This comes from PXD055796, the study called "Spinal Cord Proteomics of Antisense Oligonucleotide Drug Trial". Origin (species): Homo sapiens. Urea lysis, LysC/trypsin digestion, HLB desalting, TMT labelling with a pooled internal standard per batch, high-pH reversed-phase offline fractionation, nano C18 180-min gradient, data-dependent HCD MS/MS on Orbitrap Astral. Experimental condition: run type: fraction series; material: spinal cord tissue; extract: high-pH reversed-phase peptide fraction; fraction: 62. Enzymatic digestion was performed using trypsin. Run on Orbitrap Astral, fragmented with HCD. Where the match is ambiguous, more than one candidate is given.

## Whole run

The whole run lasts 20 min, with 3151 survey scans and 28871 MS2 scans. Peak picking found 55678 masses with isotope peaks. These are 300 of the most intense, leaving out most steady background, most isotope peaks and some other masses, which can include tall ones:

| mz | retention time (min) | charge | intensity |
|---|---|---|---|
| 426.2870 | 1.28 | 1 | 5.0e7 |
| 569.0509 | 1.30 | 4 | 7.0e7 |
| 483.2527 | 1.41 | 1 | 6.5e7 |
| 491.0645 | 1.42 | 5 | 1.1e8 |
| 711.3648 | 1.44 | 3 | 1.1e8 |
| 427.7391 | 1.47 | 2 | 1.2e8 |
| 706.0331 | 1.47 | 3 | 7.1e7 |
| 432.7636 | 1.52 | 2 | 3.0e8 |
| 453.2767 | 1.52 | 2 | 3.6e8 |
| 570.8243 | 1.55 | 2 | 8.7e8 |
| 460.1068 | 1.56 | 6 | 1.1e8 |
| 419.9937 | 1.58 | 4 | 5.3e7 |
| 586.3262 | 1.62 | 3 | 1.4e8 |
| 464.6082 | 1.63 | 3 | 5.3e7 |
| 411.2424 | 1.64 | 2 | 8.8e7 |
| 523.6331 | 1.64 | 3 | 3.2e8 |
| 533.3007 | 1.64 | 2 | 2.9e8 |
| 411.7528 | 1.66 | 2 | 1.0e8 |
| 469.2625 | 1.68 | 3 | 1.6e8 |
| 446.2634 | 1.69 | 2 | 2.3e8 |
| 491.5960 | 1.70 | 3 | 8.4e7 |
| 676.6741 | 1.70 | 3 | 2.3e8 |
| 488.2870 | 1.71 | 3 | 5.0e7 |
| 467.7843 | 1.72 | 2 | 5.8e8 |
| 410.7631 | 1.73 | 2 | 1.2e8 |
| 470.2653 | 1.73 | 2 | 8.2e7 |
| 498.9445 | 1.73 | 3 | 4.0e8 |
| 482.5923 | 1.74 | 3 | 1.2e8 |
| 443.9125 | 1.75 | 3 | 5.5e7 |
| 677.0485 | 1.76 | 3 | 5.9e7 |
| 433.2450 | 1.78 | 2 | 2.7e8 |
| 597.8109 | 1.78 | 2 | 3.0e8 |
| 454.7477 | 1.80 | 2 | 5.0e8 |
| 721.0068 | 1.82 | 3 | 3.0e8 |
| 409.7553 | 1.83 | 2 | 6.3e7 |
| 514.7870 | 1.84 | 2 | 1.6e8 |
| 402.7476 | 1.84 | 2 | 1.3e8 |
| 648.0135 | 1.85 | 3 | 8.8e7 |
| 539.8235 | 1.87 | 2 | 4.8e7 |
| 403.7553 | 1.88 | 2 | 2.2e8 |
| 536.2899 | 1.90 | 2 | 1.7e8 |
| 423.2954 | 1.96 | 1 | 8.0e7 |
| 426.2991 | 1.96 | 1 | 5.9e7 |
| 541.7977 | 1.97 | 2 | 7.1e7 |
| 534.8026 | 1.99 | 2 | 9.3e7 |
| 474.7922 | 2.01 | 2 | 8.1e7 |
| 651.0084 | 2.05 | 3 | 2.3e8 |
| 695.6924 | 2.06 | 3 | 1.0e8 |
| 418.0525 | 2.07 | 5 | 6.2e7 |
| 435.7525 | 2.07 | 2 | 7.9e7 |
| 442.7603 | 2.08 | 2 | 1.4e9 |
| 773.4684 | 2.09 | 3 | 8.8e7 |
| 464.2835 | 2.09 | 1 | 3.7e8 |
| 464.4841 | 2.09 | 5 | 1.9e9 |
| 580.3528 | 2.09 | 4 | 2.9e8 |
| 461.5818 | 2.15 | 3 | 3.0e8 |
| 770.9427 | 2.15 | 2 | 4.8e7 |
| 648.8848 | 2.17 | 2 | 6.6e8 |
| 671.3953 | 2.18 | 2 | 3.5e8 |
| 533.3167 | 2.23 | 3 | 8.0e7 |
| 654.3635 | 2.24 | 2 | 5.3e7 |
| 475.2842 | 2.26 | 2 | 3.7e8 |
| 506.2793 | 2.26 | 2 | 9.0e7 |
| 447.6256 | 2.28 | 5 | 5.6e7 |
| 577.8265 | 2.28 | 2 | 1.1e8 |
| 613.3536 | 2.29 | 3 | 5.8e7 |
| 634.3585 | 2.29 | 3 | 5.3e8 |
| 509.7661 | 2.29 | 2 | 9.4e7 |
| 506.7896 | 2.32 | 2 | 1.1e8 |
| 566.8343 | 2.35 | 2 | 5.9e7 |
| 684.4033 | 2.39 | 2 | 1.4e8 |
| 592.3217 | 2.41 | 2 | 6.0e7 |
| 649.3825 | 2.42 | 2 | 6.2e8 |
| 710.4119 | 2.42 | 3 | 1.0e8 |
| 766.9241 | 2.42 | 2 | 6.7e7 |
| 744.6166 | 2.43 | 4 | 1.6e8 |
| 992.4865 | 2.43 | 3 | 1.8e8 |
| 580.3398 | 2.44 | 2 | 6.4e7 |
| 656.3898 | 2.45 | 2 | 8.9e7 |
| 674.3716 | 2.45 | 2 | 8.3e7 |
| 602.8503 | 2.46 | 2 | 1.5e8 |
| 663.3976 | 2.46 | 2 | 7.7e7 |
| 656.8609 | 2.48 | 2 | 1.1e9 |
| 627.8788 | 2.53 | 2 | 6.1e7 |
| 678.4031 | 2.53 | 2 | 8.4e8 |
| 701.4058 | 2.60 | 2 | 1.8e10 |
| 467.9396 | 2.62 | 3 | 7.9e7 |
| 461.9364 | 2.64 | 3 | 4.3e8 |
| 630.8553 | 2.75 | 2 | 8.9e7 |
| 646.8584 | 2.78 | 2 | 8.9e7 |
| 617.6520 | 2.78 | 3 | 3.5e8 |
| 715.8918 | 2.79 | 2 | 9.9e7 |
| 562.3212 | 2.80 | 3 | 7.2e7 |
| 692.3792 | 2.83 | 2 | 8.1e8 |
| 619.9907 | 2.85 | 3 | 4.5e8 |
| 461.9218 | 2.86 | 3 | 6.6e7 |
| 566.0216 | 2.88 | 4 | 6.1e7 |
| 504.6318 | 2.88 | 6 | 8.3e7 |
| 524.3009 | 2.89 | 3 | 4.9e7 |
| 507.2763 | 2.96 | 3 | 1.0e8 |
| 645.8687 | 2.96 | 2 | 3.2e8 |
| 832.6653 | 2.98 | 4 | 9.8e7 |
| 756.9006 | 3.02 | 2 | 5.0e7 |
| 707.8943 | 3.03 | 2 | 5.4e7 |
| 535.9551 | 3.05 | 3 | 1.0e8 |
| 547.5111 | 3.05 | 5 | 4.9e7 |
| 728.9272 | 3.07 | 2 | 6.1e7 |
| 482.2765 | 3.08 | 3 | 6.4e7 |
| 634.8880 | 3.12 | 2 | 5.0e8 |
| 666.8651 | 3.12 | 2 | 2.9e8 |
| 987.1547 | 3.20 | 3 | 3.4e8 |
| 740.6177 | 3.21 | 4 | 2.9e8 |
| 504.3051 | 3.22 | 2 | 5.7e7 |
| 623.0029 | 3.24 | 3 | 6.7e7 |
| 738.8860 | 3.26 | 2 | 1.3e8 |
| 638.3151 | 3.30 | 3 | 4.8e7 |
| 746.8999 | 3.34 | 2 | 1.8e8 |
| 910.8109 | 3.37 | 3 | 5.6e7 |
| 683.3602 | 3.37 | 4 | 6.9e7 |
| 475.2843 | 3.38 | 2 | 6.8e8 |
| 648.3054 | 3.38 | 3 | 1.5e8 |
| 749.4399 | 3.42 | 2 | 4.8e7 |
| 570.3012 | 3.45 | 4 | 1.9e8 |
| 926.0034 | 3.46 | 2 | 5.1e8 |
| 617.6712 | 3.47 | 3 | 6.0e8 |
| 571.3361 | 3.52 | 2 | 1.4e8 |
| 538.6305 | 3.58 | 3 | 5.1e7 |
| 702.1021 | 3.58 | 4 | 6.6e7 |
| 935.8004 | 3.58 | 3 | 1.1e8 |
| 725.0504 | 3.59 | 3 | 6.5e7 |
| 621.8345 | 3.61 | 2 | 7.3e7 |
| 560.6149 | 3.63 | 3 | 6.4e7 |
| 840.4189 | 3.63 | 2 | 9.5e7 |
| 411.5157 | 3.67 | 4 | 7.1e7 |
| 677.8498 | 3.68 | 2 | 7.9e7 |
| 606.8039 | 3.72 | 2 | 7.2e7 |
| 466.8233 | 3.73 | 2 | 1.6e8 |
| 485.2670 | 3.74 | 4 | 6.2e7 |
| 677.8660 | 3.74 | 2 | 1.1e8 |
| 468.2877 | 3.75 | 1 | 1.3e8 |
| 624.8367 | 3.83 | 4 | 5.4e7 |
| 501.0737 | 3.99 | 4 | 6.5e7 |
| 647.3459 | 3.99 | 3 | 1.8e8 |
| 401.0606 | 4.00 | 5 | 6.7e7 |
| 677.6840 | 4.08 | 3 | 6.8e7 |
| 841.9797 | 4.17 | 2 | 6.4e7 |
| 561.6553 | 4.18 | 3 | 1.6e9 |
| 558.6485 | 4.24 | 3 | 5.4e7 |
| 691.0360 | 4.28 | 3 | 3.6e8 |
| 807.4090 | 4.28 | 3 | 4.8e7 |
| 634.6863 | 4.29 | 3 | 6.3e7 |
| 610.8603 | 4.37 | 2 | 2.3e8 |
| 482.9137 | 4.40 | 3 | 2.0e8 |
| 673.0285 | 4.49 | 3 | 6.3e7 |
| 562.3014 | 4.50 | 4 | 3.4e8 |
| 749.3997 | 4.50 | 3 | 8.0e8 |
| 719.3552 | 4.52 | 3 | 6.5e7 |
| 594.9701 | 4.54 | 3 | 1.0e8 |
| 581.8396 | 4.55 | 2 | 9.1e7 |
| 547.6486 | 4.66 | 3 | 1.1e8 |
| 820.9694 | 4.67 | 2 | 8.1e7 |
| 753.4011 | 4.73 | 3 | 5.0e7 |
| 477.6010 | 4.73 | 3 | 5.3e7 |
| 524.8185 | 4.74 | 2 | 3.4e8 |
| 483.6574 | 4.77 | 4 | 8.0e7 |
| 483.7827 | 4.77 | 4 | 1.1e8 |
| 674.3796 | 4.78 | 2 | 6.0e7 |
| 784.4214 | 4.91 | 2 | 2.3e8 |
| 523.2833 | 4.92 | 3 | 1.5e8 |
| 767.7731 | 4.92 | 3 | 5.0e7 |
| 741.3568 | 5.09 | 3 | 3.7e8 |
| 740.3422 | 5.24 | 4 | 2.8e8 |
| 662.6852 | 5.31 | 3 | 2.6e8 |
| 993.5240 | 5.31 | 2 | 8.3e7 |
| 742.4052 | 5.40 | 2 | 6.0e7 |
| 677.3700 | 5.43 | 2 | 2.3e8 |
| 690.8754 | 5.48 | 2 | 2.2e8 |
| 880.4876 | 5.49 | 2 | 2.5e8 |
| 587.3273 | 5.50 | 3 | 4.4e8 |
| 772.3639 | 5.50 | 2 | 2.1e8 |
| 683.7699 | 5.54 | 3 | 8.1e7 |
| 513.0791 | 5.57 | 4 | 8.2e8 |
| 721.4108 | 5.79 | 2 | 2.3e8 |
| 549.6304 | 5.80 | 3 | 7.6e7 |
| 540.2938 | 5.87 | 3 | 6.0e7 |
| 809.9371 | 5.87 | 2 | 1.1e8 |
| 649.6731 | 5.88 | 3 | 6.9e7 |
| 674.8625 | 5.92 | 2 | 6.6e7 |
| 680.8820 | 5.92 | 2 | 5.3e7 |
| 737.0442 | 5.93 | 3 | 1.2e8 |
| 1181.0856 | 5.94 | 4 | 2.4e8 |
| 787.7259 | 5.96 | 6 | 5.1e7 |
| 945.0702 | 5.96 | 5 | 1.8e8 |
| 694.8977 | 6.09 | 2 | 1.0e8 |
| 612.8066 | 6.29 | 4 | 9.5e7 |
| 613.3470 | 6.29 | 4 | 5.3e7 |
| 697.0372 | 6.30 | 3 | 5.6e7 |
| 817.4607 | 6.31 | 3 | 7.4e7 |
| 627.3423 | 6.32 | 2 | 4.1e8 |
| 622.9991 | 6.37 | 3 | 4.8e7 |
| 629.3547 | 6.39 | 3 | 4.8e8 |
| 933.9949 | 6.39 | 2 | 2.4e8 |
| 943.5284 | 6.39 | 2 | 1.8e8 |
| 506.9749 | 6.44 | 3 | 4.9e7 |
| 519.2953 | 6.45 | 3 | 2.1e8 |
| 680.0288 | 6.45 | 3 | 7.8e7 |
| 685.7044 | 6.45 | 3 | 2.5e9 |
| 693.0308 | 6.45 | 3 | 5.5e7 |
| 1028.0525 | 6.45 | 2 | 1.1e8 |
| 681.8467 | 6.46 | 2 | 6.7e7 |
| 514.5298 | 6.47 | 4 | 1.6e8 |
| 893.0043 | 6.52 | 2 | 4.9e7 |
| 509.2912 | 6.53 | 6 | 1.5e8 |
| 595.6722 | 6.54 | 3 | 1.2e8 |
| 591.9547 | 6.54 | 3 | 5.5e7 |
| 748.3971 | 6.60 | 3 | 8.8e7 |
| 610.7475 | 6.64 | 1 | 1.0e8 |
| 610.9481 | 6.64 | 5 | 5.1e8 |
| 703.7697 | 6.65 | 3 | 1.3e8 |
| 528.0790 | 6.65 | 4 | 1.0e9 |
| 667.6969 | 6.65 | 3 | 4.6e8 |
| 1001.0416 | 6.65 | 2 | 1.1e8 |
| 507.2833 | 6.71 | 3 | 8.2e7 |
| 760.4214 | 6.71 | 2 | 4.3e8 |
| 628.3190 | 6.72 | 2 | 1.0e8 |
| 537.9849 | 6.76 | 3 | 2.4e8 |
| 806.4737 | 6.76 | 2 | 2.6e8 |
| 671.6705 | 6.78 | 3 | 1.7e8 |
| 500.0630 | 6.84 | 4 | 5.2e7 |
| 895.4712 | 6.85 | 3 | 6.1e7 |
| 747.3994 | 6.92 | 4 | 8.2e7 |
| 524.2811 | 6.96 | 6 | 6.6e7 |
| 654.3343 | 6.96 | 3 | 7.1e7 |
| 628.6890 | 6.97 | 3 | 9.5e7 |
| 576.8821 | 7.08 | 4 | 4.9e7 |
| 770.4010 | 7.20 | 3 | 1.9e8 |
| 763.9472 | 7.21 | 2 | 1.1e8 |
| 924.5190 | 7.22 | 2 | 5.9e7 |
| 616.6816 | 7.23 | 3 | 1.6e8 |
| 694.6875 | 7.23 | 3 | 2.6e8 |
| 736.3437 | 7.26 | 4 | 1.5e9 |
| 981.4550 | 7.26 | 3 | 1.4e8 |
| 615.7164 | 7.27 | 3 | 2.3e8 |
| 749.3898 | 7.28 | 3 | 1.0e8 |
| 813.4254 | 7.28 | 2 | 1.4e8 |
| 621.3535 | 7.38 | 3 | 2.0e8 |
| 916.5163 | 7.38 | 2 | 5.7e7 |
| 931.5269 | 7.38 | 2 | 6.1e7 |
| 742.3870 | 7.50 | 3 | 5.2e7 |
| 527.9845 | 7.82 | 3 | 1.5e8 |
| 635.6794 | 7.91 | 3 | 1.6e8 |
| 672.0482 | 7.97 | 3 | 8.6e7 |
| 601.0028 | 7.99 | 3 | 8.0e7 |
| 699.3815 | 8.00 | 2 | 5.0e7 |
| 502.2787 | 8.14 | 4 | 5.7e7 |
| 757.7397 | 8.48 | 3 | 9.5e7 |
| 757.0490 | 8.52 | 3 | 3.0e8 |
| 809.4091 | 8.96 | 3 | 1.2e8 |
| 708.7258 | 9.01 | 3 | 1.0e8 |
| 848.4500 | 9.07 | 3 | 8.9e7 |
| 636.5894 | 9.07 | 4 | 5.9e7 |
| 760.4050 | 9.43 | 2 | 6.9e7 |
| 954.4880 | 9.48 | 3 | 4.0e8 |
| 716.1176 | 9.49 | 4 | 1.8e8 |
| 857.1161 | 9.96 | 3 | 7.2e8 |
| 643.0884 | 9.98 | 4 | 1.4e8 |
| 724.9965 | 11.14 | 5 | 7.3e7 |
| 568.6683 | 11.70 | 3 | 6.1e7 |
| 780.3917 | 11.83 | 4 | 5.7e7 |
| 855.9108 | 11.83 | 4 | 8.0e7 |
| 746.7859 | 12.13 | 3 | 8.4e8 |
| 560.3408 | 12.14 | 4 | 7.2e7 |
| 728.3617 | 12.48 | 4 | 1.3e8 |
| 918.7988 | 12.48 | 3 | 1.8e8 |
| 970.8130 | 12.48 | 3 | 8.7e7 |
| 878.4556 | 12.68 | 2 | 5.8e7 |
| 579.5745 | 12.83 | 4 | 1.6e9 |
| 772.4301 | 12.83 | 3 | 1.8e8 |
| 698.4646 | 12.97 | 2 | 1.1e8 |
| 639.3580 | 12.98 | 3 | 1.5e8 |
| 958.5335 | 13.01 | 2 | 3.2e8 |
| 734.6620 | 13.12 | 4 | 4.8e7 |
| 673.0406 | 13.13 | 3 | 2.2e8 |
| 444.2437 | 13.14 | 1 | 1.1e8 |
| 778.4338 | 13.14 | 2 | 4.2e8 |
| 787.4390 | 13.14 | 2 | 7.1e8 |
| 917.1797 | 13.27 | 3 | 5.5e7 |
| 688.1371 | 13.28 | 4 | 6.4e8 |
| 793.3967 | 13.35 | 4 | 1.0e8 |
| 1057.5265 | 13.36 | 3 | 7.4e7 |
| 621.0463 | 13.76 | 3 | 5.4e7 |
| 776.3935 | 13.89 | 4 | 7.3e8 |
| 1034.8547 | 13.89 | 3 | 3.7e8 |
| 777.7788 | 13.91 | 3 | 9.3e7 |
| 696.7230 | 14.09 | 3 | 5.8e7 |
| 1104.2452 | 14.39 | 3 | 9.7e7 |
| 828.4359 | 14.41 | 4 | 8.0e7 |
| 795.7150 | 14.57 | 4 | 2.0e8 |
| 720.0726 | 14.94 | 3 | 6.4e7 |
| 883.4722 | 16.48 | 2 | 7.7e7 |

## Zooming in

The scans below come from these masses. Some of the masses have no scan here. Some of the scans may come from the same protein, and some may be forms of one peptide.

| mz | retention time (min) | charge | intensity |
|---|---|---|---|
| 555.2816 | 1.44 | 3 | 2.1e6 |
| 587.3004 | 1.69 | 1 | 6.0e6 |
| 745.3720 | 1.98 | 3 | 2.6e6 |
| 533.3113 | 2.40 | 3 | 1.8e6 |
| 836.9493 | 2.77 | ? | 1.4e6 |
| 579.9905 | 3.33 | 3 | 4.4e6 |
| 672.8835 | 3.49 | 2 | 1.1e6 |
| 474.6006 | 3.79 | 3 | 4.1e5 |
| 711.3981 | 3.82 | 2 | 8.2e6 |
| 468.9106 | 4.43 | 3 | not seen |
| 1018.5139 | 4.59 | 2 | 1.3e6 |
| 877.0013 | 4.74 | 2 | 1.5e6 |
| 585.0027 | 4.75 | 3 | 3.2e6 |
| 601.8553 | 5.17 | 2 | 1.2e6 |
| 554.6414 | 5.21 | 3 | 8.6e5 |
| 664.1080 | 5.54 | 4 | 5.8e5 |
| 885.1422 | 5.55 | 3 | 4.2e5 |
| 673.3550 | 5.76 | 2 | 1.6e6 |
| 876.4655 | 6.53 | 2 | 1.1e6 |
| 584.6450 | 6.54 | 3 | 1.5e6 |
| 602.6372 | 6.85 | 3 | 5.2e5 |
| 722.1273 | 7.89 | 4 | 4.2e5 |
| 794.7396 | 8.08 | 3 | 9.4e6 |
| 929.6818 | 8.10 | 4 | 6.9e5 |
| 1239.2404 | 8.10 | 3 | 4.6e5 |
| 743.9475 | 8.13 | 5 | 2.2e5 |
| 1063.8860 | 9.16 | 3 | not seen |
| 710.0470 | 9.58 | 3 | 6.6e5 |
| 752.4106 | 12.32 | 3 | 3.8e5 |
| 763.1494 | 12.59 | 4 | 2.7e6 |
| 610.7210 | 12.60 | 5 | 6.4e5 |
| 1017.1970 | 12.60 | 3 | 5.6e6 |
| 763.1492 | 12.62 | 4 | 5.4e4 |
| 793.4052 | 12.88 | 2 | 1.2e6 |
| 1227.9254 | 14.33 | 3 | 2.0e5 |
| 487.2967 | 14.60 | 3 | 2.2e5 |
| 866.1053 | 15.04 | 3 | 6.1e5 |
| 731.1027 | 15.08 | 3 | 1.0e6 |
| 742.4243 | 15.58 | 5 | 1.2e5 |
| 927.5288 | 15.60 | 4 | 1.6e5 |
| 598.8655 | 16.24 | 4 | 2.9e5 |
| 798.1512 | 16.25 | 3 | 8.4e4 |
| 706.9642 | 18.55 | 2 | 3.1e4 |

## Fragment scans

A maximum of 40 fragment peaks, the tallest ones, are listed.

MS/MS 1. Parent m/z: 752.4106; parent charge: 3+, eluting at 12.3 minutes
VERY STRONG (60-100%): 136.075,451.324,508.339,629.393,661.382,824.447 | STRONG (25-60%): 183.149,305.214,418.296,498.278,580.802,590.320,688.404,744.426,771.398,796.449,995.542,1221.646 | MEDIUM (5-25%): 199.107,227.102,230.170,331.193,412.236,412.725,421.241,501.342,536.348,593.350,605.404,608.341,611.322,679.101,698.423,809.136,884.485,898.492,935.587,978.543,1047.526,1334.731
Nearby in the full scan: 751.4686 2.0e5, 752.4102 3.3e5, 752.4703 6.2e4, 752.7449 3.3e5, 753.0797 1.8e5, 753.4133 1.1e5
Best candidate: [TMTpro]-LENYPIPEPGPN[Deamidated]EVLLR - strong, 95%
From: Sorbitol dehydrogenase (SORD, Q00796)
Peak labels: 136.075 immonium Y, 199.107 int(PE-CO), 227.102 int(PE), 305.214 whole tag, 412.236 y7-H2O^2, 412.725 y7-NH3^2, 418.296 b1, 421.241 y7^2, 498.278 y9^2, 611.322 y11^2, 629.393 y5, 661.382 b3, 744.426 y6, 796.449 a4, 824.447 b4, 898.492 y8, 995.542 y9, 1221.646 y11, 1334.731 y12

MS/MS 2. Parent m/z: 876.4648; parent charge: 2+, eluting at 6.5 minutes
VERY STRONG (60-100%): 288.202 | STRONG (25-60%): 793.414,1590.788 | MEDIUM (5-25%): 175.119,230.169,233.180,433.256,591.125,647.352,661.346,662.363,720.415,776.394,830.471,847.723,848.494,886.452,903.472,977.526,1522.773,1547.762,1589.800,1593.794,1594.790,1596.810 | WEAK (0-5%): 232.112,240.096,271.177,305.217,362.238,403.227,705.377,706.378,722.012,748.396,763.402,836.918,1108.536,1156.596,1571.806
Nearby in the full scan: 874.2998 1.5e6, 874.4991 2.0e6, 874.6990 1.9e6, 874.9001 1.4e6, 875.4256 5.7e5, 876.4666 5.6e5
Best candidate: [TMTpro]-GTTGVEQIC[Carbamidomethyl]VDIR - very strong, 99%
From: Neuronal membrane glycoprotein M6-b (GPM6B, Q13491)
Peak labels: 175.119 y1, 271.177 y2-NH3, 288.202 y2, 362.238 b1, 403.227 y3, 720.415 b5, 886.452 y7-NH3, 903.472 y7, 977.526 b7

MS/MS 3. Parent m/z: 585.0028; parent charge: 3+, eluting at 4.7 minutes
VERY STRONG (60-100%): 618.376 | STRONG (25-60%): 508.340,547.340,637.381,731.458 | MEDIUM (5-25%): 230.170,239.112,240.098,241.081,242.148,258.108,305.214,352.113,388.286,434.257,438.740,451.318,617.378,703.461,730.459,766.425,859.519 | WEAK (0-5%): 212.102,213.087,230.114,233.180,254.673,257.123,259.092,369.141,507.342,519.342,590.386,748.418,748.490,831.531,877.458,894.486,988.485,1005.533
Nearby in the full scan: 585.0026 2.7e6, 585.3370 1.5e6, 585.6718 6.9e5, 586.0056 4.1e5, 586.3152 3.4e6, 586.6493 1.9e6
Best candidate: [TMTpro]-ELALQQEEGK[TMTpro] - very strong, 99%
From: Mitochondrial chaperone BCS1 (BCS1L, Q9Y276)
Peak labels: 230.114 int(QE-CO), 240.098 int(QE-H2O), 241.081 int(EE-H2O), 242.148 int(LQ), 254.673 y2^2, 257.123 int(QQ), 258.108 int(QE), 259.092 int(EE), 305.214 whole tag, 434.257 b1, 438.740 y5-H2O^2, 451.318 y1, 508.340 y2, 519.342 a2, 547.340 b2, 590.386 a3, 618.376 b3, 637.381 y3, 703.461 a4, 731.458 b4, 748.418 y4-H2O, 766.425 y4, 859.519 b5, 877.458 y5-NH3, 894.486 y5

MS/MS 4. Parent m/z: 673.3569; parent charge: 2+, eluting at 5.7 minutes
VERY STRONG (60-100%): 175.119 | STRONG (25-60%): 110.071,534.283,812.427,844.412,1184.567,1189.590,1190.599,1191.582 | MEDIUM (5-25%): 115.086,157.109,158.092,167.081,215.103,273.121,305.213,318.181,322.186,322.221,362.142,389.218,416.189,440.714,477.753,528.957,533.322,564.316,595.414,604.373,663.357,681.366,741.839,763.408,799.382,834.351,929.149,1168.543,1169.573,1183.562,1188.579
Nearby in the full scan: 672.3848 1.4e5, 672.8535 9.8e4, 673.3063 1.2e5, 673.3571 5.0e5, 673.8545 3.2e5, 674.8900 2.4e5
Best candidate: [TMTpro]-NDFYIVDR - very strong, 98%
From: Anoctamin-6 (ANO6, Q4KMQ2)
Peak labels: 157.109 y1-H2O, 158.092 y1-NH3, 175.119 y1, 273.121 y2-NH3, 305.213 whole tag, 389.218 y3, 534.283 b2, 681.366 b3, 812.427 y6, 844.412 b4

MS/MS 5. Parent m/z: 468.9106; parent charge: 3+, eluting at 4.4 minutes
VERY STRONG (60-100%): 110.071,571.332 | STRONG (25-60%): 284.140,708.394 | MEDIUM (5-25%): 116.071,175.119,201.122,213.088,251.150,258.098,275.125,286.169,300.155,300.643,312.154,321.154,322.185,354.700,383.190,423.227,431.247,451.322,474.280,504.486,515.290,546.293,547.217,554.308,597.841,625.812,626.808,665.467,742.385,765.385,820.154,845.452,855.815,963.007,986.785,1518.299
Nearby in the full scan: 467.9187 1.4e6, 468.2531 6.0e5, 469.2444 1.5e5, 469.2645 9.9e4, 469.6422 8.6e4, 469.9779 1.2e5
Best candidate: M[Oxidation]DIAIHHPWIR - very strong, 99%
From: Alpha-crystallin B chain (CRYAB, P02511)
Peak labels: 110.071 immonium H, 175.119 y1, 251.150 int(IH), 275.125 int(HH), 284.140 int(PW), 286.169 y4^2, 300.155 int(DIA), 312.154 b3-CH4SO, 322.185 int(AIH), 354.700 y5^2, 383.190 b4-CH4SO, 423.227 y6^2, 474.280 y3, 515.290 y8^2, 554.308 y4-NH3, 571.332 y4, 708.394 y5, 845.452 y6

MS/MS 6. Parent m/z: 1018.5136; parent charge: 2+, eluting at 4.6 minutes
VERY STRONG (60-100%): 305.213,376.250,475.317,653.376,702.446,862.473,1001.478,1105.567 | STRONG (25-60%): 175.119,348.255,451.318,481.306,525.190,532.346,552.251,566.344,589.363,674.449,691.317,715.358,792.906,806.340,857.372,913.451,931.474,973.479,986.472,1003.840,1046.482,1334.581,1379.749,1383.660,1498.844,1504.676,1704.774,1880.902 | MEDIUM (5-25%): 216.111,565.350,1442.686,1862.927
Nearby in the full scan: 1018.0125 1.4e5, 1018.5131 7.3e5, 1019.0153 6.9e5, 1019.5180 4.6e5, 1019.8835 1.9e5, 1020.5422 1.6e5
Best candidate: [TMTpro]-AVGGIC[Carbamidomethyl]QDYDSDK[TMTpro] - very strong, 99%
From: Copine-6 (CPNE6, O95741)
Peak labels: 305.213 whole tag, 348.255 a1, 376.250 b1, 451.318 y1, 475.317 b2, 532.346 b3, 566.344 y2, 589.363 b4, 653.376 y3, 674.449 a5, 702.446 b5, 862.473 b6, 913.451 y5-H2O, 931.474 y5, 1046.482 y6, 1105.567 b8, 1334.581 y8, 1383.660 b10, 1504.676 y10

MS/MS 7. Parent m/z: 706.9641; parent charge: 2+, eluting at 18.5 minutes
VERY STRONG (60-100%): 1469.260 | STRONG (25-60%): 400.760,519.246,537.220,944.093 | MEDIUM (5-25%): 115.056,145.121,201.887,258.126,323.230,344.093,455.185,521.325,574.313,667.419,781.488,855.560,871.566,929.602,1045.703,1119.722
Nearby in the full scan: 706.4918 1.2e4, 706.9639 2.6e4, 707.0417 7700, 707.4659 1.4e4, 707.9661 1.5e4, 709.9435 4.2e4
Best candidate: unidentified

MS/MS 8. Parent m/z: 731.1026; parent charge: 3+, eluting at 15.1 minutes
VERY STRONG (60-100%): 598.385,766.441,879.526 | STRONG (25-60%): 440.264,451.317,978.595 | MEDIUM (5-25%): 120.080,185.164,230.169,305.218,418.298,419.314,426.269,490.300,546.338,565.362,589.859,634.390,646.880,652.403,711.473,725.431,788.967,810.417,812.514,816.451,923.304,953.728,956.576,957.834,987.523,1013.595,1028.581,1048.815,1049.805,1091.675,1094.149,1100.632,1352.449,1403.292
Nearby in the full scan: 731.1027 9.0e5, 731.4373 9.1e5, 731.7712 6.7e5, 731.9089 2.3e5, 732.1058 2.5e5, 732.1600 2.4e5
Best candidate: [TMTpro]-LFSNIVLSGGSTLFK[TMTpro] - very strong, 99%
From: Alpha-centractin (ACTR1A, P61163)
Peak labels: 120.080 immonium F, 418.298 b1, 451.317 y1, 565.362 b2, 598.385 y2, 634.390 b3-H2O, 652.403 b3, 711.473 y3, 725.431 p-NH3^3, 766.441 b4, 812.514 y4, 879.526 b5, 956.576 y6, 978.595 b6, 1013.595 y7, 1091.675 b7, 1100.632 y8

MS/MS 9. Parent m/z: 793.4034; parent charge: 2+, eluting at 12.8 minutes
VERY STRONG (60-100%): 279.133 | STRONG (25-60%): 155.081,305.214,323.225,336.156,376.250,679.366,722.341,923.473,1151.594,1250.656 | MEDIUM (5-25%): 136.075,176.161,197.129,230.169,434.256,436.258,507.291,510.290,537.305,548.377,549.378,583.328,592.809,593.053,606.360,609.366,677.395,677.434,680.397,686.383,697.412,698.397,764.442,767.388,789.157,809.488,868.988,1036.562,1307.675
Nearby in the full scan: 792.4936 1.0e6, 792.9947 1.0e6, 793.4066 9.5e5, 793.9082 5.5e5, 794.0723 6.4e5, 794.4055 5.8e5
Best candidate: [TMTpro]-ETSGLMLDVGPY - very strong, 99%
From: Phospholysine phosphohistidine inorganic pyrophosphate phosphatase (LHPP, Q9H008)
Peak labels: 136.075 immonium Y, 279.133 y2, 305.214 whole tag, 336.156 y3, 434.256 b1, 679.366 b4, 923.473 b6, 1036.562 b7, 1151.594 b8, 1250.656 b9, 1307.675 b10

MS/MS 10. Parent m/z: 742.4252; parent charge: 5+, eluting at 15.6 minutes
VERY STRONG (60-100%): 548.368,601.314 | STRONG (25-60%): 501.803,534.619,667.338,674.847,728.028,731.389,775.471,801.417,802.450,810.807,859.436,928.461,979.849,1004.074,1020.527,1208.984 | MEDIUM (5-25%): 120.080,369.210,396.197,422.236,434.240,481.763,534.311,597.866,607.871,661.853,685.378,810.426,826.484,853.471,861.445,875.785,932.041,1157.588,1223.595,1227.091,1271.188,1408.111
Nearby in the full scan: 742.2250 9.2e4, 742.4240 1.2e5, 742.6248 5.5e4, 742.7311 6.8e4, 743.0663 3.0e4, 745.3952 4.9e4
Best candidate: [TMTpro]-FGHSQTPAAFLSALLPSQPPPAAVNALGLPK[TMTpro] picked at isotope +2 - weak, 60%
From: Palladin (PALLD, Q8WX93), if the peptide is right
Peak labels: 120.080 immonium F, 434.240 int(PPPAA), 548.368 y2, 601.314 b9^2, 674.847 b10^2, 731.389 b11^2, 801.417 b13-H2O^2, 810.426 b13^2, 861.445 b5

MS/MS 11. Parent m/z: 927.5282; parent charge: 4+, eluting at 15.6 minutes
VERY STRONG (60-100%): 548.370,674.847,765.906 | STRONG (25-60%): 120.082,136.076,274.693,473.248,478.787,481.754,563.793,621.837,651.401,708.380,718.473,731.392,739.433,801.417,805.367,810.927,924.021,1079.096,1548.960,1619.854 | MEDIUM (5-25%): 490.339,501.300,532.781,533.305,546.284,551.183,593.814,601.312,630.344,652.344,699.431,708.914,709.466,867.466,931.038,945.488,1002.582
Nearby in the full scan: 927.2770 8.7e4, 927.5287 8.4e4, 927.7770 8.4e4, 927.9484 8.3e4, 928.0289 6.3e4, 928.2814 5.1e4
Best candidate: [TMTpro]-FGHSQTPAAFLSALLPSQPPPAAVNALGLPK[TMTpro] picked at isotope +1 - strong, 90%
From: Palladin (PALLD, Q8WX93)
Peak labels: 120.082 immonium F, 274.693 y2^2, 473.248 b6-NH3^2, 481.754 b6^2, 533.305 int(PPPAAV), 548.370 y2, 601.312 b9^2, 674.847 b10^2, 718.473 y4, 731.392 b11^2, 765.906 b12-H2O^2, 801.417 b13-H2O^2, 931.038 y16^2, 945.488 b6-NH3, 1548.960 y13, 1619.854 b13

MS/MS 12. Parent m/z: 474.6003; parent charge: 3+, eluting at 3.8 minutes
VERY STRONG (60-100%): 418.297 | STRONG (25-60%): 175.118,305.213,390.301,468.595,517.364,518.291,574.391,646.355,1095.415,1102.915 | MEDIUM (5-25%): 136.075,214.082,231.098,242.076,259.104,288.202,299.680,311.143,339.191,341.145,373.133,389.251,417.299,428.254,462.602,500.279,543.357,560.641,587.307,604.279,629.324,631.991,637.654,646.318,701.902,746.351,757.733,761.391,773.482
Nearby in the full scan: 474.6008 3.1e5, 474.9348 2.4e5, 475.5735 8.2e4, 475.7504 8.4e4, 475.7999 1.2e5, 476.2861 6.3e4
Best candidate: [TMTpro]-LVGSDQETLR - very strong, 99%
From: Mitochondrial adenyl nucleotide antiporter SLC25A25 (SLC25A25, Q6KCM7)
Peak labels: 175.118 y1, 231.098 int(ET), 288.202 y2, 305.213 whole tag, 373.133 int(DQE), 389.251 y3, 390.301 a1, 418.297 b1, 468.595 p-H2O^3, 500.279 y4-H2O, 517.364 b2, 518.291 y4, 574.391 b3, 629.324 y5-NH3, 646.355 y5, 761.391 y6

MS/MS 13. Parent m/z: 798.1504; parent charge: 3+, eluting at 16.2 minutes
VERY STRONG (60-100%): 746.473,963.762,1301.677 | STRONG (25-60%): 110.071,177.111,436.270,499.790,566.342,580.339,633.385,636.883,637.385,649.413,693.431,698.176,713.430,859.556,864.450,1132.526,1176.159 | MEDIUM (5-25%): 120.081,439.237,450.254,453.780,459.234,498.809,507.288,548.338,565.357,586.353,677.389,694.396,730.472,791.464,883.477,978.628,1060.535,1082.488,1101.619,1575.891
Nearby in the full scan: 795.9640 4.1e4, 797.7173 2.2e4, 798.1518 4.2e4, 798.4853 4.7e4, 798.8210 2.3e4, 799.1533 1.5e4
Best candidate: [TMTpro]-NITLLHYLITIVENK[TMTpro] - very strong, 99%
From: Disheveled-associated activator of morphogenesis 1 (DAAM1, Q9Y4D1)
Peak labels: 110.071 immonium H, 453.780 y5^2, 498.809 b6^2, 548.338 y2-NH3, 565.357 y2, 580.339 b7^2, 633.385 b3, 636.883 b8^2, 637.385 b8^2 isotope, 677.389 y3-NH3, 693.431 b9^2, 694.396 y3, 746.473 b4, 859.556 b5

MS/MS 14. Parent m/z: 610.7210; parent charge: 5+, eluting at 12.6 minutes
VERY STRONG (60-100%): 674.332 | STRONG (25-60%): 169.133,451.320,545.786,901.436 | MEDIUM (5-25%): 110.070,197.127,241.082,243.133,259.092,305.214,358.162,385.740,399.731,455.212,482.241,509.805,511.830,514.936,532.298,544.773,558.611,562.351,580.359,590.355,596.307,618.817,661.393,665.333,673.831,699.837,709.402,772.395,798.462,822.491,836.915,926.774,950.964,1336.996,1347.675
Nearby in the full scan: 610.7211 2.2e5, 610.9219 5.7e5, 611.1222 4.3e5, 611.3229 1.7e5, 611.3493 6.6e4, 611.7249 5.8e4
Best candidate: [TMTpro]-VWAHYEEQPVEEVMPVLEEK[TMTpro] - very strong, 99%
From: Staphylococcal nuclease domain-containing protein 1 (SND1, Q7KZF4)
Peak labels: 110.070 immonium H, 169.133 int(PV-CO), 197.127 int(PV), 241.082 int(EE-H2O), 243.133 int(LE), 259.092 int(EE), 305.214 whole tag, 358.162 int(VEE), 399.731 b4^2, 451.320 y1, 455.212 int(PVEE), 509.805 y6^2, 545.786 b6^2, 562.351 y2-H2O, 580.359 y2, 590.355 b2, 661.393 b3, 665.333 b8-H2O^2, 674.332 b8^2, 709.402 y3, 772.395 b10^2, 798.462 b4, 822.491 y4, 836.915 b11^2, 901.436 b12^2, 950.964 b13^2, 1347.675 b8

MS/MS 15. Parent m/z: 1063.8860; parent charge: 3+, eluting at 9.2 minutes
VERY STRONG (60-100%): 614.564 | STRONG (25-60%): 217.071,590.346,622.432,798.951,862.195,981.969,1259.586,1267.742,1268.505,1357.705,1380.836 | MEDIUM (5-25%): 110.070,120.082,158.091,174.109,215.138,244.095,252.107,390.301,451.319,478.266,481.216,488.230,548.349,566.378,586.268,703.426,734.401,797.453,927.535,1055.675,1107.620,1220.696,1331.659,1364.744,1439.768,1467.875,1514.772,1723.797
Best candidate: [TMTpro]-GDILLDENC[Carbamidomethyl]C[Carbamidomethyl]VESLPDK[TMTpro]DGK[TMTpro] - strong, 90%
From: Switch-associated protein 70 (SWAP70, Q9UH65)
Peak labels: 451.319 y1, 590.346 b3, 703.426 b4, 798.951 y9^2, 1055.675 y4, 1267.742 y6, 1380.836 y7, 1467.875 y8

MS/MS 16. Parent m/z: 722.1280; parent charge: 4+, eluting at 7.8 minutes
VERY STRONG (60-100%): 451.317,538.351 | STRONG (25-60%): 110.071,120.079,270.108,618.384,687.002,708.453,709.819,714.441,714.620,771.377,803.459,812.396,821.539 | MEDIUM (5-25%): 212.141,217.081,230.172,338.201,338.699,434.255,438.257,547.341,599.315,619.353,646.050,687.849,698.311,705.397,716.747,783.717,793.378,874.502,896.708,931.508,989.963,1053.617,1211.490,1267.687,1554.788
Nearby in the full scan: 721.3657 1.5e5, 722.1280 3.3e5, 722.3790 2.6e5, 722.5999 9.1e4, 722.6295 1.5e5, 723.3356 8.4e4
Best candidate: [TMTpro]-EALGQAGVSETDNSSQDALGLSK[TMTpro] - strong, 90%
From: Liprin-alpha-1 (PPFIA1, Q13136)
Peak labels: 434.255 b1, 451.317 y1, 538.351 y2, 618.384 b3, 708.453 y4, 803.459 b5, 821.539 y5, 874.502 b6, 931.508 b7

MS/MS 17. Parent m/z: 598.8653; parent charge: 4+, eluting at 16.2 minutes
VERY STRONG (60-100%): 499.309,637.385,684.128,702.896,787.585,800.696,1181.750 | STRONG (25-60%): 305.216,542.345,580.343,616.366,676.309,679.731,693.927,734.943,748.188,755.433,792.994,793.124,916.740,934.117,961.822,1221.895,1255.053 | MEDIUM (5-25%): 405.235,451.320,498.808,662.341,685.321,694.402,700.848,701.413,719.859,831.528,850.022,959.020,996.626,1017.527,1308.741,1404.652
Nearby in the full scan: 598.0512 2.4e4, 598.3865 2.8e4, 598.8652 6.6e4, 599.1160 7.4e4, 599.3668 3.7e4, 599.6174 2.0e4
The same neutral mass as scan 13, in a different charge state and at about the same time. The peaks in common include scan 13's b6^2, b7^2 and y3.
Best candidate: [TMTpro]-NITLLHYLITIVENK[TMTpro] - strong, 90%
From: Disheveled-associated activator of morphogenesis 1 (DAAM1, Q9Y4D1)
Peak labels: 305.216 whole tag, 451.320 y1, 498.808 b6^2, 580.343 b7^2, 616.366 b3-NH3, 694.402 y3, 734.943 b10-H2O^2, 850.022 b12^2, 996.626 b6

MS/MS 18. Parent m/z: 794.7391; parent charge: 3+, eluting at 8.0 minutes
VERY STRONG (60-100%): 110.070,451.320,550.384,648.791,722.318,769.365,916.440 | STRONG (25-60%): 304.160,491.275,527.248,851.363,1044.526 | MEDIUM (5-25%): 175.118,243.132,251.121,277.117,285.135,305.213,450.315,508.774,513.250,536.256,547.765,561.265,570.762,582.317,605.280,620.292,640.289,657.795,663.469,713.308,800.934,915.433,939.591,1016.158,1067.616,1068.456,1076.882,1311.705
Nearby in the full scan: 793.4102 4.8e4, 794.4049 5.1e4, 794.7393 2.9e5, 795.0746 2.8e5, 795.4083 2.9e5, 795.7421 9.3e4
Best candidate: [TMTpro]-EGYDFHSSSEFEIVK[TMTpro] - very strong, 99%
From: Alpha-centractin (ACTR1A, P61163)
Peak labels: 110.070 immonium H, 243.132 int(EI), 277.117 int(EF), 285.135 int(FH), 305.213 whole tag, 451.320 y1, 491.275 b2, 527.248 b6^2, 550.384 y2, 570.762 b7^2, 605.280 b8-H2O^2, 648.791 b9-H2O^2, 657.795 b9^2, 663.469 y3, 713.308 b10-H2O^2, 722.318 b10^2, 769.365 b4, 851.363 b12-H2O^2, 916.440 b5, 939.591 y5, 1311.705 y9-H2O

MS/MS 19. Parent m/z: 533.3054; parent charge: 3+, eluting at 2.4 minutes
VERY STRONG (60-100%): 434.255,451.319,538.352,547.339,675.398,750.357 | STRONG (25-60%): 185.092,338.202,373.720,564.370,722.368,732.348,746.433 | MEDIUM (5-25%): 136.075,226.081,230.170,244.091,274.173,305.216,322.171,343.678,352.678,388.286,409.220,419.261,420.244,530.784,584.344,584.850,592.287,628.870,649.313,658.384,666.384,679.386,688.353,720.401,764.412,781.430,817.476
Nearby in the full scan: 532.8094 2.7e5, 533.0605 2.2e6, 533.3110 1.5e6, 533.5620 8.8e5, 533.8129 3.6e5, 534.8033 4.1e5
Best candidate: [TMTpro]-ELQAANESK[TMTpro] - very strong, 99%
From: Switch-associated protein 70 (SWAP70, Q9UH65)
Peak labels: 226.081 int(NE-H2O), 244.091 int(NE), 305.216 whole tag, 434.255 b1, 451.319 y1, 538.352 y2, 547.339 b2, 675.398 b3, 746.433 b4, 764.412 y4-NH3, 781.430 y4, 817.476 b5

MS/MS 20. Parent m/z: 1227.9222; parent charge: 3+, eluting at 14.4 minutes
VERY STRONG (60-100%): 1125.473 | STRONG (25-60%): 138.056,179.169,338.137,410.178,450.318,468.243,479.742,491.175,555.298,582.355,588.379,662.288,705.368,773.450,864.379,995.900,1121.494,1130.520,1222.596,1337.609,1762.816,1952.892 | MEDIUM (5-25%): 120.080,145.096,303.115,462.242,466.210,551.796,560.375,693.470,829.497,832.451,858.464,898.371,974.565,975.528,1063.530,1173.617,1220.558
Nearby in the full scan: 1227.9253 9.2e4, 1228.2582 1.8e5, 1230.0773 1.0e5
Best candidate: [TMTpro]-SPVDESGDEVQYGDVPVENGMAPFFEMK[TMTpro] - strong, 90%
From: Palladin (PALLD, Q8WX93)
Peak labels: 120.080 immonium F, 551.796 y6^2, 560.375 a3, 582.355 y2, 858.464 y4, 1173.617 y7, 1220.558 b9, 1222.596 y19-H2O^2

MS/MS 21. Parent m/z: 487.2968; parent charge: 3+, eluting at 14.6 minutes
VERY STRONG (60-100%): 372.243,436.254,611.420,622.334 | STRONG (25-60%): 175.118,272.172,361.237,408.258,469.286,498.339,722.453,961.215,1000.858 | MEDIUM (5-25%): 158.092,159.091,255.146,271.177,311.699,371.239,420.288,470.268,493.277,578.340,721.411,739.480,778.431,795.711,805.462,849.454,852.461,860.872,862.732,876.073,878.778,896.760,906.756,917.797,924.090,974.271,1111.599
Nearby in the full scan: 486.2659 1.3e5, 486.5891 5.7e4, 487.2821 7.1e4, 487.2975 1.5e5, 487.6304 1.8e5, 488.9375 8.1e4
Best candidate: [TMTpro]-MWVQLLIPR - very strong, 99%
From: Proteasome activator complex subunit 3 (PSME3, P61289)
Peak labels: 158.092 y1-NH3, 159.091 immonium W, 175.118 y1, 255.146 y2-NH3, 272.172 y2, 408.258 a1, 436.254 b1, 498.339 y4, 611.420 y5, 622.334 b2, 722.453 y6-NH3, 739.480 y6, 849.454 b4

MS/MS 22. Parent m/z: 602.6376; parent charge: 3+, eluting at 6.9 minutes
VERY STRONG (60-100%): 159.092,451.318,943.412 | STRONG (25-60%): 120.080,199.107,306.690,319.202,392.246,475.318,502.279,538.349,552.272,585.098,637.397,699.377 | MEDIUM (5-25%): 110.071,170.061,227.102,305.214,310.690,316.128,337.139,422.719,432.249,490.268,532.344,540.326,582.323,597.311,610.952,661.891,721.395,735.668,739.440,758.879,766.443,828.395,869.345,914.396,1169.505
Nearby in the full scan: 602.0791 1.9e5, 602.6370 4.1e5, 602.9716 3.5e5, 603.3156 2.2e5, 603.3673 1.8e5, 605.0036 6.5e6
Best candidate: [TMTpro]-SC[Carbamidomethyl]FEDPEWK[TMTpro] - very strong, 99%
From: Myb-binding protein 1A (MYBBP1A, Q9BQG0)
Peak labels: 120.080 immonium F, 159.092 immonium W, 199.107 int(PE-CO), 227.102 int(PE), 305.214 whole tag, 310.690 y2-NH3^2, 316.128 int(EW), 319.202 y2^2, 392.246 b1, 432.249 y4^2, 451.318 y1, 552.272 b2, 637.397 y2, 766.443 y3, 943.412 b5, 1169.505 b7

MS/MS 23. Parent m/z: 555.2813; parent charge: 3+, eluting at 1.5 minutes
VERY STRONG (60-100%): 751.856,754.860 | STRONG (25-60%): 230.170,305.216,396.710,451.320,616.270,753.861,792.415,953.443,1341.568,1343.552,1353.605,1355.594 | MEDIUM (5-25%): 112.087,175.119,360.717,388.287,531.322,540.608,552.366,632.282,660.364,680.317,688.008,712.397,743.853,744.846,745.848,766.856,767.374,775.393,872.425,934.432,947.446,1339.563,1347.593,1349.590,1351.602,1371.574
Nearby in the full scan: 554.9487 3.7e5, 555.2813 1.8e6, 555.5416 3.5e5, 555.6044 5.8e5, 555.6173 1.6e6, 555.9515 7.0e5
Best candidate: [TMTpro]-SREDC[Carbamidomethyl]C[Carbamidomethyl]TK[TMTpro] - very strong, 99%
From: Neuronal membrane glycoprotein M6-b (GPM6B, Q13491)
Peak labels: 112.087 immonium R-NH3, 305.216 whole tag, 396.710 b4^2, 451.320 y1, 531.322 b2-NH3, 552.366 y2, 660.364 b3-NH3, 712.397 y3, 775.393 b4-NH3, 792.415 b4, 872.425 y4, 934.432 b5-H2O

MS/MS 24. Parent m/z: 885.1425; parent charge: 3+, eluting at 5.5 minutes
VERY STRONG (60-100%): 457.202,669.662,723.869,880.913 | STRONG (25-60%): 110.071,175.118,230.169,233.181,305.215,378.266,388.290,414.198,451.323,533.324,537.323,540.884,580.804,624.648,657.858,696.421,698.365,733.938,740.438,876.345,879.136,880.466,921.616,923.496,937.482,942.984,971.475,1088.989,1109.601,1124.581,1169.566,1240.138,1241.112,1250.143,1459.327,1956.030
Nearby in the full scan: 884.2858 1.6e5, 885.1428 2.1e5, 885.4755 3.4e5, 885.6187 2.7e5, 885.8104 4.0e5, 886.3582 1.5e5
Best candidate: [TMTpro]-TYEWSSEEEEPVK[TMTpro]K[TMTpro] - strong, 90%
From: Atlastin-1 (ATL1, Q8WXF7)
Peak labels: 305.215 whole tag, 378.266 a1, 698.365 b3, 733.938 y7^2, 879.136 p-H2O^3, 971.475 b5, 1124.581 y13^2

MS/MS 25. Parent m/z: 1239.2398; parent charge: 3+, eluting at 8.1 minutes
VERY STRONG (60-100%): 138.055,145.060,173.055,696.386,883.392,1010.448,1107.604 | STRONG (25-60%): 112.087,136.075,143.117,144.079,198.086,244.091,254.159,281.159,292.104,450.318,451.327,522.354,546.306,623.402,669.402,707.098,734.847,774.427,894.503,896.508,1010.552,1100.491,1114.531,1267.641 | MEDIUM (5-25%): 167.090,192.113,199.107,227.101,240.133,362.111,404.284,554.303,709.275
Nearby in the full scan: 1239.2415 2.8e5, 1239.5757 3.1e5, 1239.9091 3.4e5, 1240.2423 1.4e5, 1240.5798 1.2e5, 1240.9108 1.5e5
Best candidate: [TMTpro]-VYELSNVQEDSQPMC[Carbamidomethyl]YSNC[Carbamidomethyl]PDGQSTAK[TMTpro] - strong, 90%
From: Intercellular adhesion molecule 1 (ICAM1, P05362)
Peak labels: 136.075 immonium Y, 145.060 int(DG-CO), 173.055 int(DG), 362.111 int(SNC[Carbamidomethyl]), 404.284 b1, 451.327 y1, 522.354 y2, 554.303 y8^2, 623.402 y3, 696.386 b3, 734.847 y11^2, 896.508 b5, 1010.448 y15^2, 1010.552 b6, 1107.604 y8, 1267.641 y9

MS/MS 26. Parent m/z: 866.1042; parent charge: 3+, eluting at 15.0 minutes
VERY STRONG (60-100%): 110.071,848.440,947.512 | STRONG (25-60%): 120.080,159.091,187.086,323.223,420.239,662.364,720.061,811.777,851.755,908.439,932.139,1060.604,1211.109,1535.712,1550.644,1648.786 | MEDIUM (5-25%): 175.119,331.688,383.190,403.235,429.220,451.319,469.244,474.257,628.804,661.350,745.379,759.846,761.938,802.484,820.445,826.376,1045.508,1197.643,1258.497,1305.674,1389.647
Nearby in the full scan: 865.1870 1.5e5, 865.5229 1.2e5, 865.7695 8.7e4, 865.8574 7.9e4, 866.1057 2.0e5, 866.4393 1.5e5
Best candidate: [TMTpro]-DLEWVIFDEVHYINDVER picked at isotope +1 - very strong, 99%
From: Superkiller complex protein 2 (SKIC2, Q15477)
Peak labels: 110.071 immonium H, 120.080 immonium F, 159.091 immonium W, 175.119 y1, 403.235 y3, 420.239 b1, 628.804 y10-NH3^2, 662.364 b3, 745.379 y6, 759.846 y12-NH3^2, 820.445 a4, 848.440 b4, 908.439 y7, 947.512 b5, 1045.508 y8, 1060.604 b6, 1211.109 b17^2, 1535.712 y12, 1648.786 y13

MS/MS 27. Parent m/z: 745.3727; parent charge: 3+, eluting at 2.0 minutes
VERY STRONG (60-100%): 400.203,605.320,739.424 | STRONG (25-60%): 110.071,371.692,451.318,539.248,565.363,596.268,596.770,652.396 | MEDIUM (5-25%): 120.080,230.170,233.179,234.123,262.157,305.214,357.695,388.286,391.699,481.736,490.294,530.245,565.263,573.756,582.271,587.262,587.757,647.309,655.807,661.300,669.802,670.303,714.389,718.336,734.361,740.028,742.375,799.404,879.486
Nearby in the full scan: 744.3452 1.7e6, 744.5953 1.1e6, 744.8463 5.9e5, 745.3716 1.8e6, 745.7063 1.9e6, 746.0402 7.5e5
Best candidate: [TMTpro]-ANDHGYDN[Deamidated]FRSSNK[TMTpro] - moderate, 80%; [TMTpro]-ANDHGYDNFRSSNK[TMTpro] picked at isotope +1 - very weak, 5%
Either deamidation, or the instrument picked a heavier isotope.
From: Endothelin receptor type B (EDNRB, P24530)
Peak labels (top candidate): 110.071 immonium H, 120.080 immonium F, 305.214 whole tag, 371.692 b4^2, 400.203 b5^2, 451.318 y1, 481.736 b6^2, 490.294 b2, 530.245 b7-H2O^2, 539.248 b7^2, 565.363 y2, 587.757 b8-H2O^2, 596.770 b8^2, 605.320 b3, 652.396 y3, 661.300 b9-H2O^2, 670.303 b9^2, 714.389 a4, 739.424 y4, 742.375 b4, 799.404 b5

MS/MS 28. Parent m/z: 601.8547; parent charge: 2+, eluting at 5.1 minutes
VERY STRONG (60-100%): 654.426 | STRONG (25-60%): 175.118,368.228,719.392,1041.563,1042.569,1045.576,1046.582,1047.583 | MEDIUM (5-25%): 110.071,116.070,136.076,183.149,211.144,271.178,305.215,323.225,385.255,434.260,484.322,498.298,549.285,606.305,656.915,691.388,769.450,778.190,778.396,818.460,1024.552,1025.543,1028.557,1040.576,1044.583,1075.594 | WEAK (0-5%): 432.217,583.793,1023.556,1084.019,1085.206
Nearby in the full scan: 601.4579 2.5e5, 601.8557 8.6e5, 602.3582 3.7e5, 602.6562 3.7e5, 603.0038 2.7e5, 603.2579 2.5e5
Best candidate: [TMTpro]-EDGIVPLR - very strong, 99%
From: Thioredoxin-like protein 1 (TXNL1, O43396)
Peak labels: 175.118 y1, 183.149 int(PL-CO), 211.144 int(PL), 271.178 y2-NH3, 305.215 whole tag, 368.228 y3-NH3, 385.255 y3, 434.260 b1, 484.322 y4, 549.285 b2, 606.305 b3, 654.426 y6, 719.392 b4, 769.450 y7, 818.460 b5

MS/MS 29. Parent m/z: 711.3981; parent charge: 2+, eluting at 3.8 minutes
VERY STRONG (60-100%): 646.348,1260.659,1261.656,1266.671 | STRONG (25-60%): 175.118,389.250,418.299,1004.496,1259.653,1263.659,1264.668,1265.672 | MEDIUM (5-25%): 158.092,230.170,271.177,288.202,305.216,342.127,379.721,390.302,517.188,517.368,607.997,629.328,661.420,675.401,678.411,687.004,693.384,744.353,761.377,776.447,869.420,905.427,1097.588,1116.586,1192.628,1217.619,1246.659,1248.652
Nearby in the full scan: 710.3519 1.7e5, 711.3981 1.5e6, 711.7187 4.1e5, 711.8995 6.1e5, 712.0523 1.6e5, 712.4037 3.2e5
The same neutral mass as scan 12, in a different charge state and at about the same time. Shared peaks include scan 12's b1, b2, y1, y2, y3, y5 and y6.
Best candidate: [TMTpro]-LVGSDQETLR - very strong, 99%
From: Mitochondrial adenyl nucleotide antiporter SLC25A25 (SLC25A25, Q6KCM7)
Peak labels: 158.092 y1-NH3, 175.118 y1, 271.177 y2-NH3, 288.202 y2, 305.216 whole tag, 389.250 y3, 390.302 a1, 418.299 b1, 517.368 b2, 629.328 y5-NH3, 646.348 y5, 661.420 b4, 744.353 y6-NH3, 761.377 y6, 776.447 b5, 905.427 y8, 1004.496 y9, 1116.586 b8-H2O

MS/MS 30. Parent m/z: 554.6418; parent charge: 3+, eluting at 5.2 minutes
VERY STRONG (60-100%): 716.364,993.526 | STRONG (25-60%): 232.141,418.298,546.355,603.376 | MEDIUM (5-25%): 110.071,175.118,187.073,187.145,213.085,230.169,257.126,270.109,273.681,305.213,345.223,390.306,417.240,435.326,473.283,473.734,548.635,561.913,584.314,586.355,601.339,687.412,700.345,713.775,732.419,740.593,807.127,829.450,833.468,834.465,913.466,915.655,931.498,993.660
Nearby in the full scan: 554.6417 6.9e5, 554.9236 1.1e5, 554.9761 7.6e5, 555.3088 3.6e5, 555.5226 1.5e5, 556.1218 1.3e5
Best candidate: [TMTpro]-LQGETLDQQLGR - very strong, 99%
From: NPC intracellular cholesterol transporter 1 (NPC1, O15118)
Peak labels: 175.118 y1, 232.141 y2, 257.126 int(QQ), 305.213 whole tag, 345.223 y3, 390.306 a1, 418.298 b1, 473.283 y4, 546.355 b2, 548.635 p-H2O^3, 584.314 y5-NH3, 586.355 b3-NH3, 601.339 y5, 603.376 b3, 716.364 y6, 732.419 b4, 829.450 y7, 833.468 b5, 834.465 b5 isotope, 913.466 y8-NH3

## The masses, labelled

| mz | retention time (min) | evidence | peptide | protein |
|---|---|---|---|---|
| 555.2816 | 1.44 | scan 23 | [TMTpro]-SREDC[Carbamidomethyl]C[Carbamidomethyl]TK[TMTpro] | GPM6B |
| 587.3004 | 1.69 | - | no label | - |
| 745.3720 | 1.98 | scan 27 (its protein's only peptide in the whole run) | [TMTpro]-ANDHGYDN[Deamidated]FRSSNK[TMTpro] (uncertain) | EDNRB (rests on one peptide) |
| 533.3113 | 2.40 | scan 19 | [TMTpro]-ELQAANESK[TMTpro] | SWAP70 |
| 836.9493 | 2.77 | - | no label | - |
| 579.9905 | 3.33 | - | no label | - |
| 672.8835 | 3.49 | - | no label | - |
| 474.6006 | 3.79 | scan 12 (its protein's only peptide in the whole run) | [TMTpro]-LVGSDQETLR | SLC25A25 (rests on one peptide) |
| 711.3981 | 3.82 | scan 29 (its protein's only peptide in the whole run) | [TMTpro]-LVGSDQETLR | SLC25A25 (rests on one peptide) |
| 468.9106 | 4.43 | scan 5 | M[Oxidation]DIAIHHPWIR | CRYAB |
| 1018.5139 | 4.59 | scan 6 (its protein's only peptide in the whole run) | [TMTpro]-AVGGIC[Carbamidomethyl]QDYDSDK[TMTpro] | CPNE6 (rests on one peptide) |
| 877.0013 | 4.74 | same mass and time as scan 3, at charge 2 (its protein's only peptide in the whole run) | [TMTpro]-ELALQQEEGK[TMTpro] | BCS1L (rests on one peptide) |
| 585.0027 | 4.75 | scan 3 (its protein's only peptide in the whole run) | [TMTpro]-ELALQQEEGK[TMTpro] | BCS1L (rests on one peptide) |
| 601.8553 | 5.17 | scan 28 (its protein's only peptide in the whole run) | [TMTpro]-EDGIVPLR | TXNL1 (rests on one peptide) |
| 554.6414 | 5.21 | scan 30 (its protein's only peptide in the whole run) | [TMTpro]-LQGETLDQQLGR | NPC1 (rests on one peptide) |
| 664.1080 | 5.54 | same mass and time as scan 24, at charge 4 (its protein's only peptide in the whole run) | [TMTpro]-TYEWSSEEEEPVK[TMTpro]K[TMTpro] | ATL1 (rests on one peptide) |
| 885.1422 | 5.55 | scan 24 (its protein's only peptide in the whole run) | [TMTpro]-TYEWSSEEEEPVK[TMTpro]K[TMTpro] | ATL1 (rests on one peptide) |
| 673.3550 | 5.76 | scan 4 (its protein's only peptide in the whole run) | [TMTpro]-NDFYIVDR | ANO6 (rests on one peptide) |
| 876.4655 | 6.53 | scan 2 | [TMTpro]-GTTGVEQIC[Carbamidomethyl]VDIR | GPM6B |
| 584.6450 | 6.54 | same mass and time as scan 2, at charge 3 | [TMTpro]-GTTGVEQIC[Carbamidomethyl]VDIR | GPM6B |
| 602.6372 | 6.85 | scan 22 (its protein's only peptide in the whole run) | [TMTpro]-SC[Carbamidomethyl]FEDPEWK[TMTpro] | MYBBP1A (rests on one peptide) |
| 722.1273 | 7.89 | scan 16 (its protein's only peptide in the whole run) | [TMTpro]-EALGQAGVSETDNSSQDALGLSK[TMTpro] | PPFIA1 (rests on one peptide) |
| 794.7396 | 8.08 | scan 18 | [TMTpro]-EGYDFHSSSEFEIVK[TMTpro] | ACTR1A |
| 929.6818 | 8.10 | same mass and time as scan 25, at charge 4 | [TMTpro]-VYELSNVQEDSQPMC[Carbamidomethyl]YSNC[Carbamidomethyl]PDGQSTAK[TMTpro] | ICAM1 |
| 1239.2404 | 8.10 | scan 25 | [TMTpro]-VYELSNVQEDSQPMC[Carbamidomethyl]YSNC[Carbamidomethyl]PDGQSTAK[TMTpro] | ICAM1 |
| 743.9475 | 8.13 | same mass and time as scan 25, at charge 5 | [TMTpro]-VYELSNVQEDSQPMC[Carbamidomethyl]YSNC[Carbamidomethyl]PDGQSTAK[TMTpro] | ICAM1 |
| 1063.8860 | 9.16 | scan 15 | [TMTpro]-GDILLDENC[Carbamidomethyl]C[Carbamidomethyl]VESLPDK[TMTpro]DGK[TMTpro] | SWAP70 |
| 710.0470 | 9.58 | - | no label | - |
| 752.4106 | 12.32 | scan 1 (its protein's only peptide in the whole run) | [TMTpro]-LENYPIPEPGPN[Deamidated]EVLLR | SORD (rests on one peptide) |
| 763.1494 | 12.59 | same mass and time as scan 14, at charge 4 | [TMTpro]-VWAHYEEQPVEEVMPVLEEK[TMTpro] | SND1 |
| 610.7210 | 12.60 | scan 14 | [TMTpro]-VWAHYEEQPVEEVMPVLEEK[TMTpro] | SND1 |
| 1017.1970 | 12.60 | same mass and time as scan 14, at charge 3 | [TMTpro]-VWAHYEEQPVEEVMPVLEEK[TMTpro] | SND1 |
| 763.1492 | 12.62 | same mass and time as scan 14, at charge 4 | [TMTpro]-VWAHYEEQPVEEVMPVLEEK[TMTpro] | SND1 |
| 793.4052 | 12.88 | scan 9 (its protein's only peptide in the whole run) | [TMTpro]-ETSGLMLDVGPY | LHPP (rests on one peptide) |
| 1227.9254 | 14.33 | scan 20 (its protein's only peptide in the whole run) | [TMTpro]-SPVDESGDEVQYGDVPVENGMAPFFEMK[TMTpro] | PALLD (rests on one peptide) |
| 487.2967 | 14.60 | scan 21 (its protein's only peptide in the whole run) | [TMTpro]-MWVQLLIPR | PSME3 (rests on one peptide) |
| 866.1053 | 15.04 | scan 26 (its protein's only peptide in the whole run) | [TMTpro]-DLEWVIFDEVHYINDVER picked at isotope +1 | SKIC2 (rests on one peptide) |
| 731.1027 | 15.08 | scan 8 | [TMTpro]-LFSNIVLSGGSTLFK[TMTpro] | ACTR1A |
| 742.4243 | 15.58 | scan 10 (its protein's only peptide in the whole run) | [TMTpro]-FGHSQTPAAFLSALLPSQPPPAAVNALGLPK[TMTpro] picked at isotope +2 (uncertain) | PALLD, if the peptide is right (rests on one peptide) |
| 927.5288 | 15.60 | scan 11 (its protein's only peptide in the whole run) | [TMTpro]-FGHSQTPAAFLSALLPSQPPPAAVNALGLPK[TMTpro] picked at isotope +1 | PALLD (rests on one peptide) |
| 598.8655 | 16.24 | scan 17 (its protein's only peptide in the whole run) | [TMTpro]-NITLLHYLITIVENK[TMTpro] | DAAM1 (rests on one peptide) |
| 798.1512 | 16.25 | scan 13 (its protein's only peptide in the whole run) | [TMTpro]-NITLLHYLITIVENK[TMTpro] | DAAM1 (rests on one peptide) |
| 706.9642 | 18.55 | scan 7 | no label | - |

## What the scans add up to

- Scans 2 and 23: 2 peptides of Neuronal membrane glycoprotein M6-b (GPM6B, Q13491). These scans cover residues 178-190 and 257-264 of its 265 residues.
- Scans 8 and 18: 2 peptides of Alpha-centractin (ACTR1A, P61163). These scans cover residues 201-215 and 294-308 of its 376 residues.
- Scans 11 and 20: 2 peptides of Palladin (PALLD, Q8WX93). These scans cover residues 844-874 and 979-1006 of its 1383 residues. Scan 10 may belong here too.
- Scans 15 and 19: 2 peptides of Switch-associated protein 70 (SWAP70, Q9UH65). These scans cover residues 252-271 and 343-351 of its 585 residues.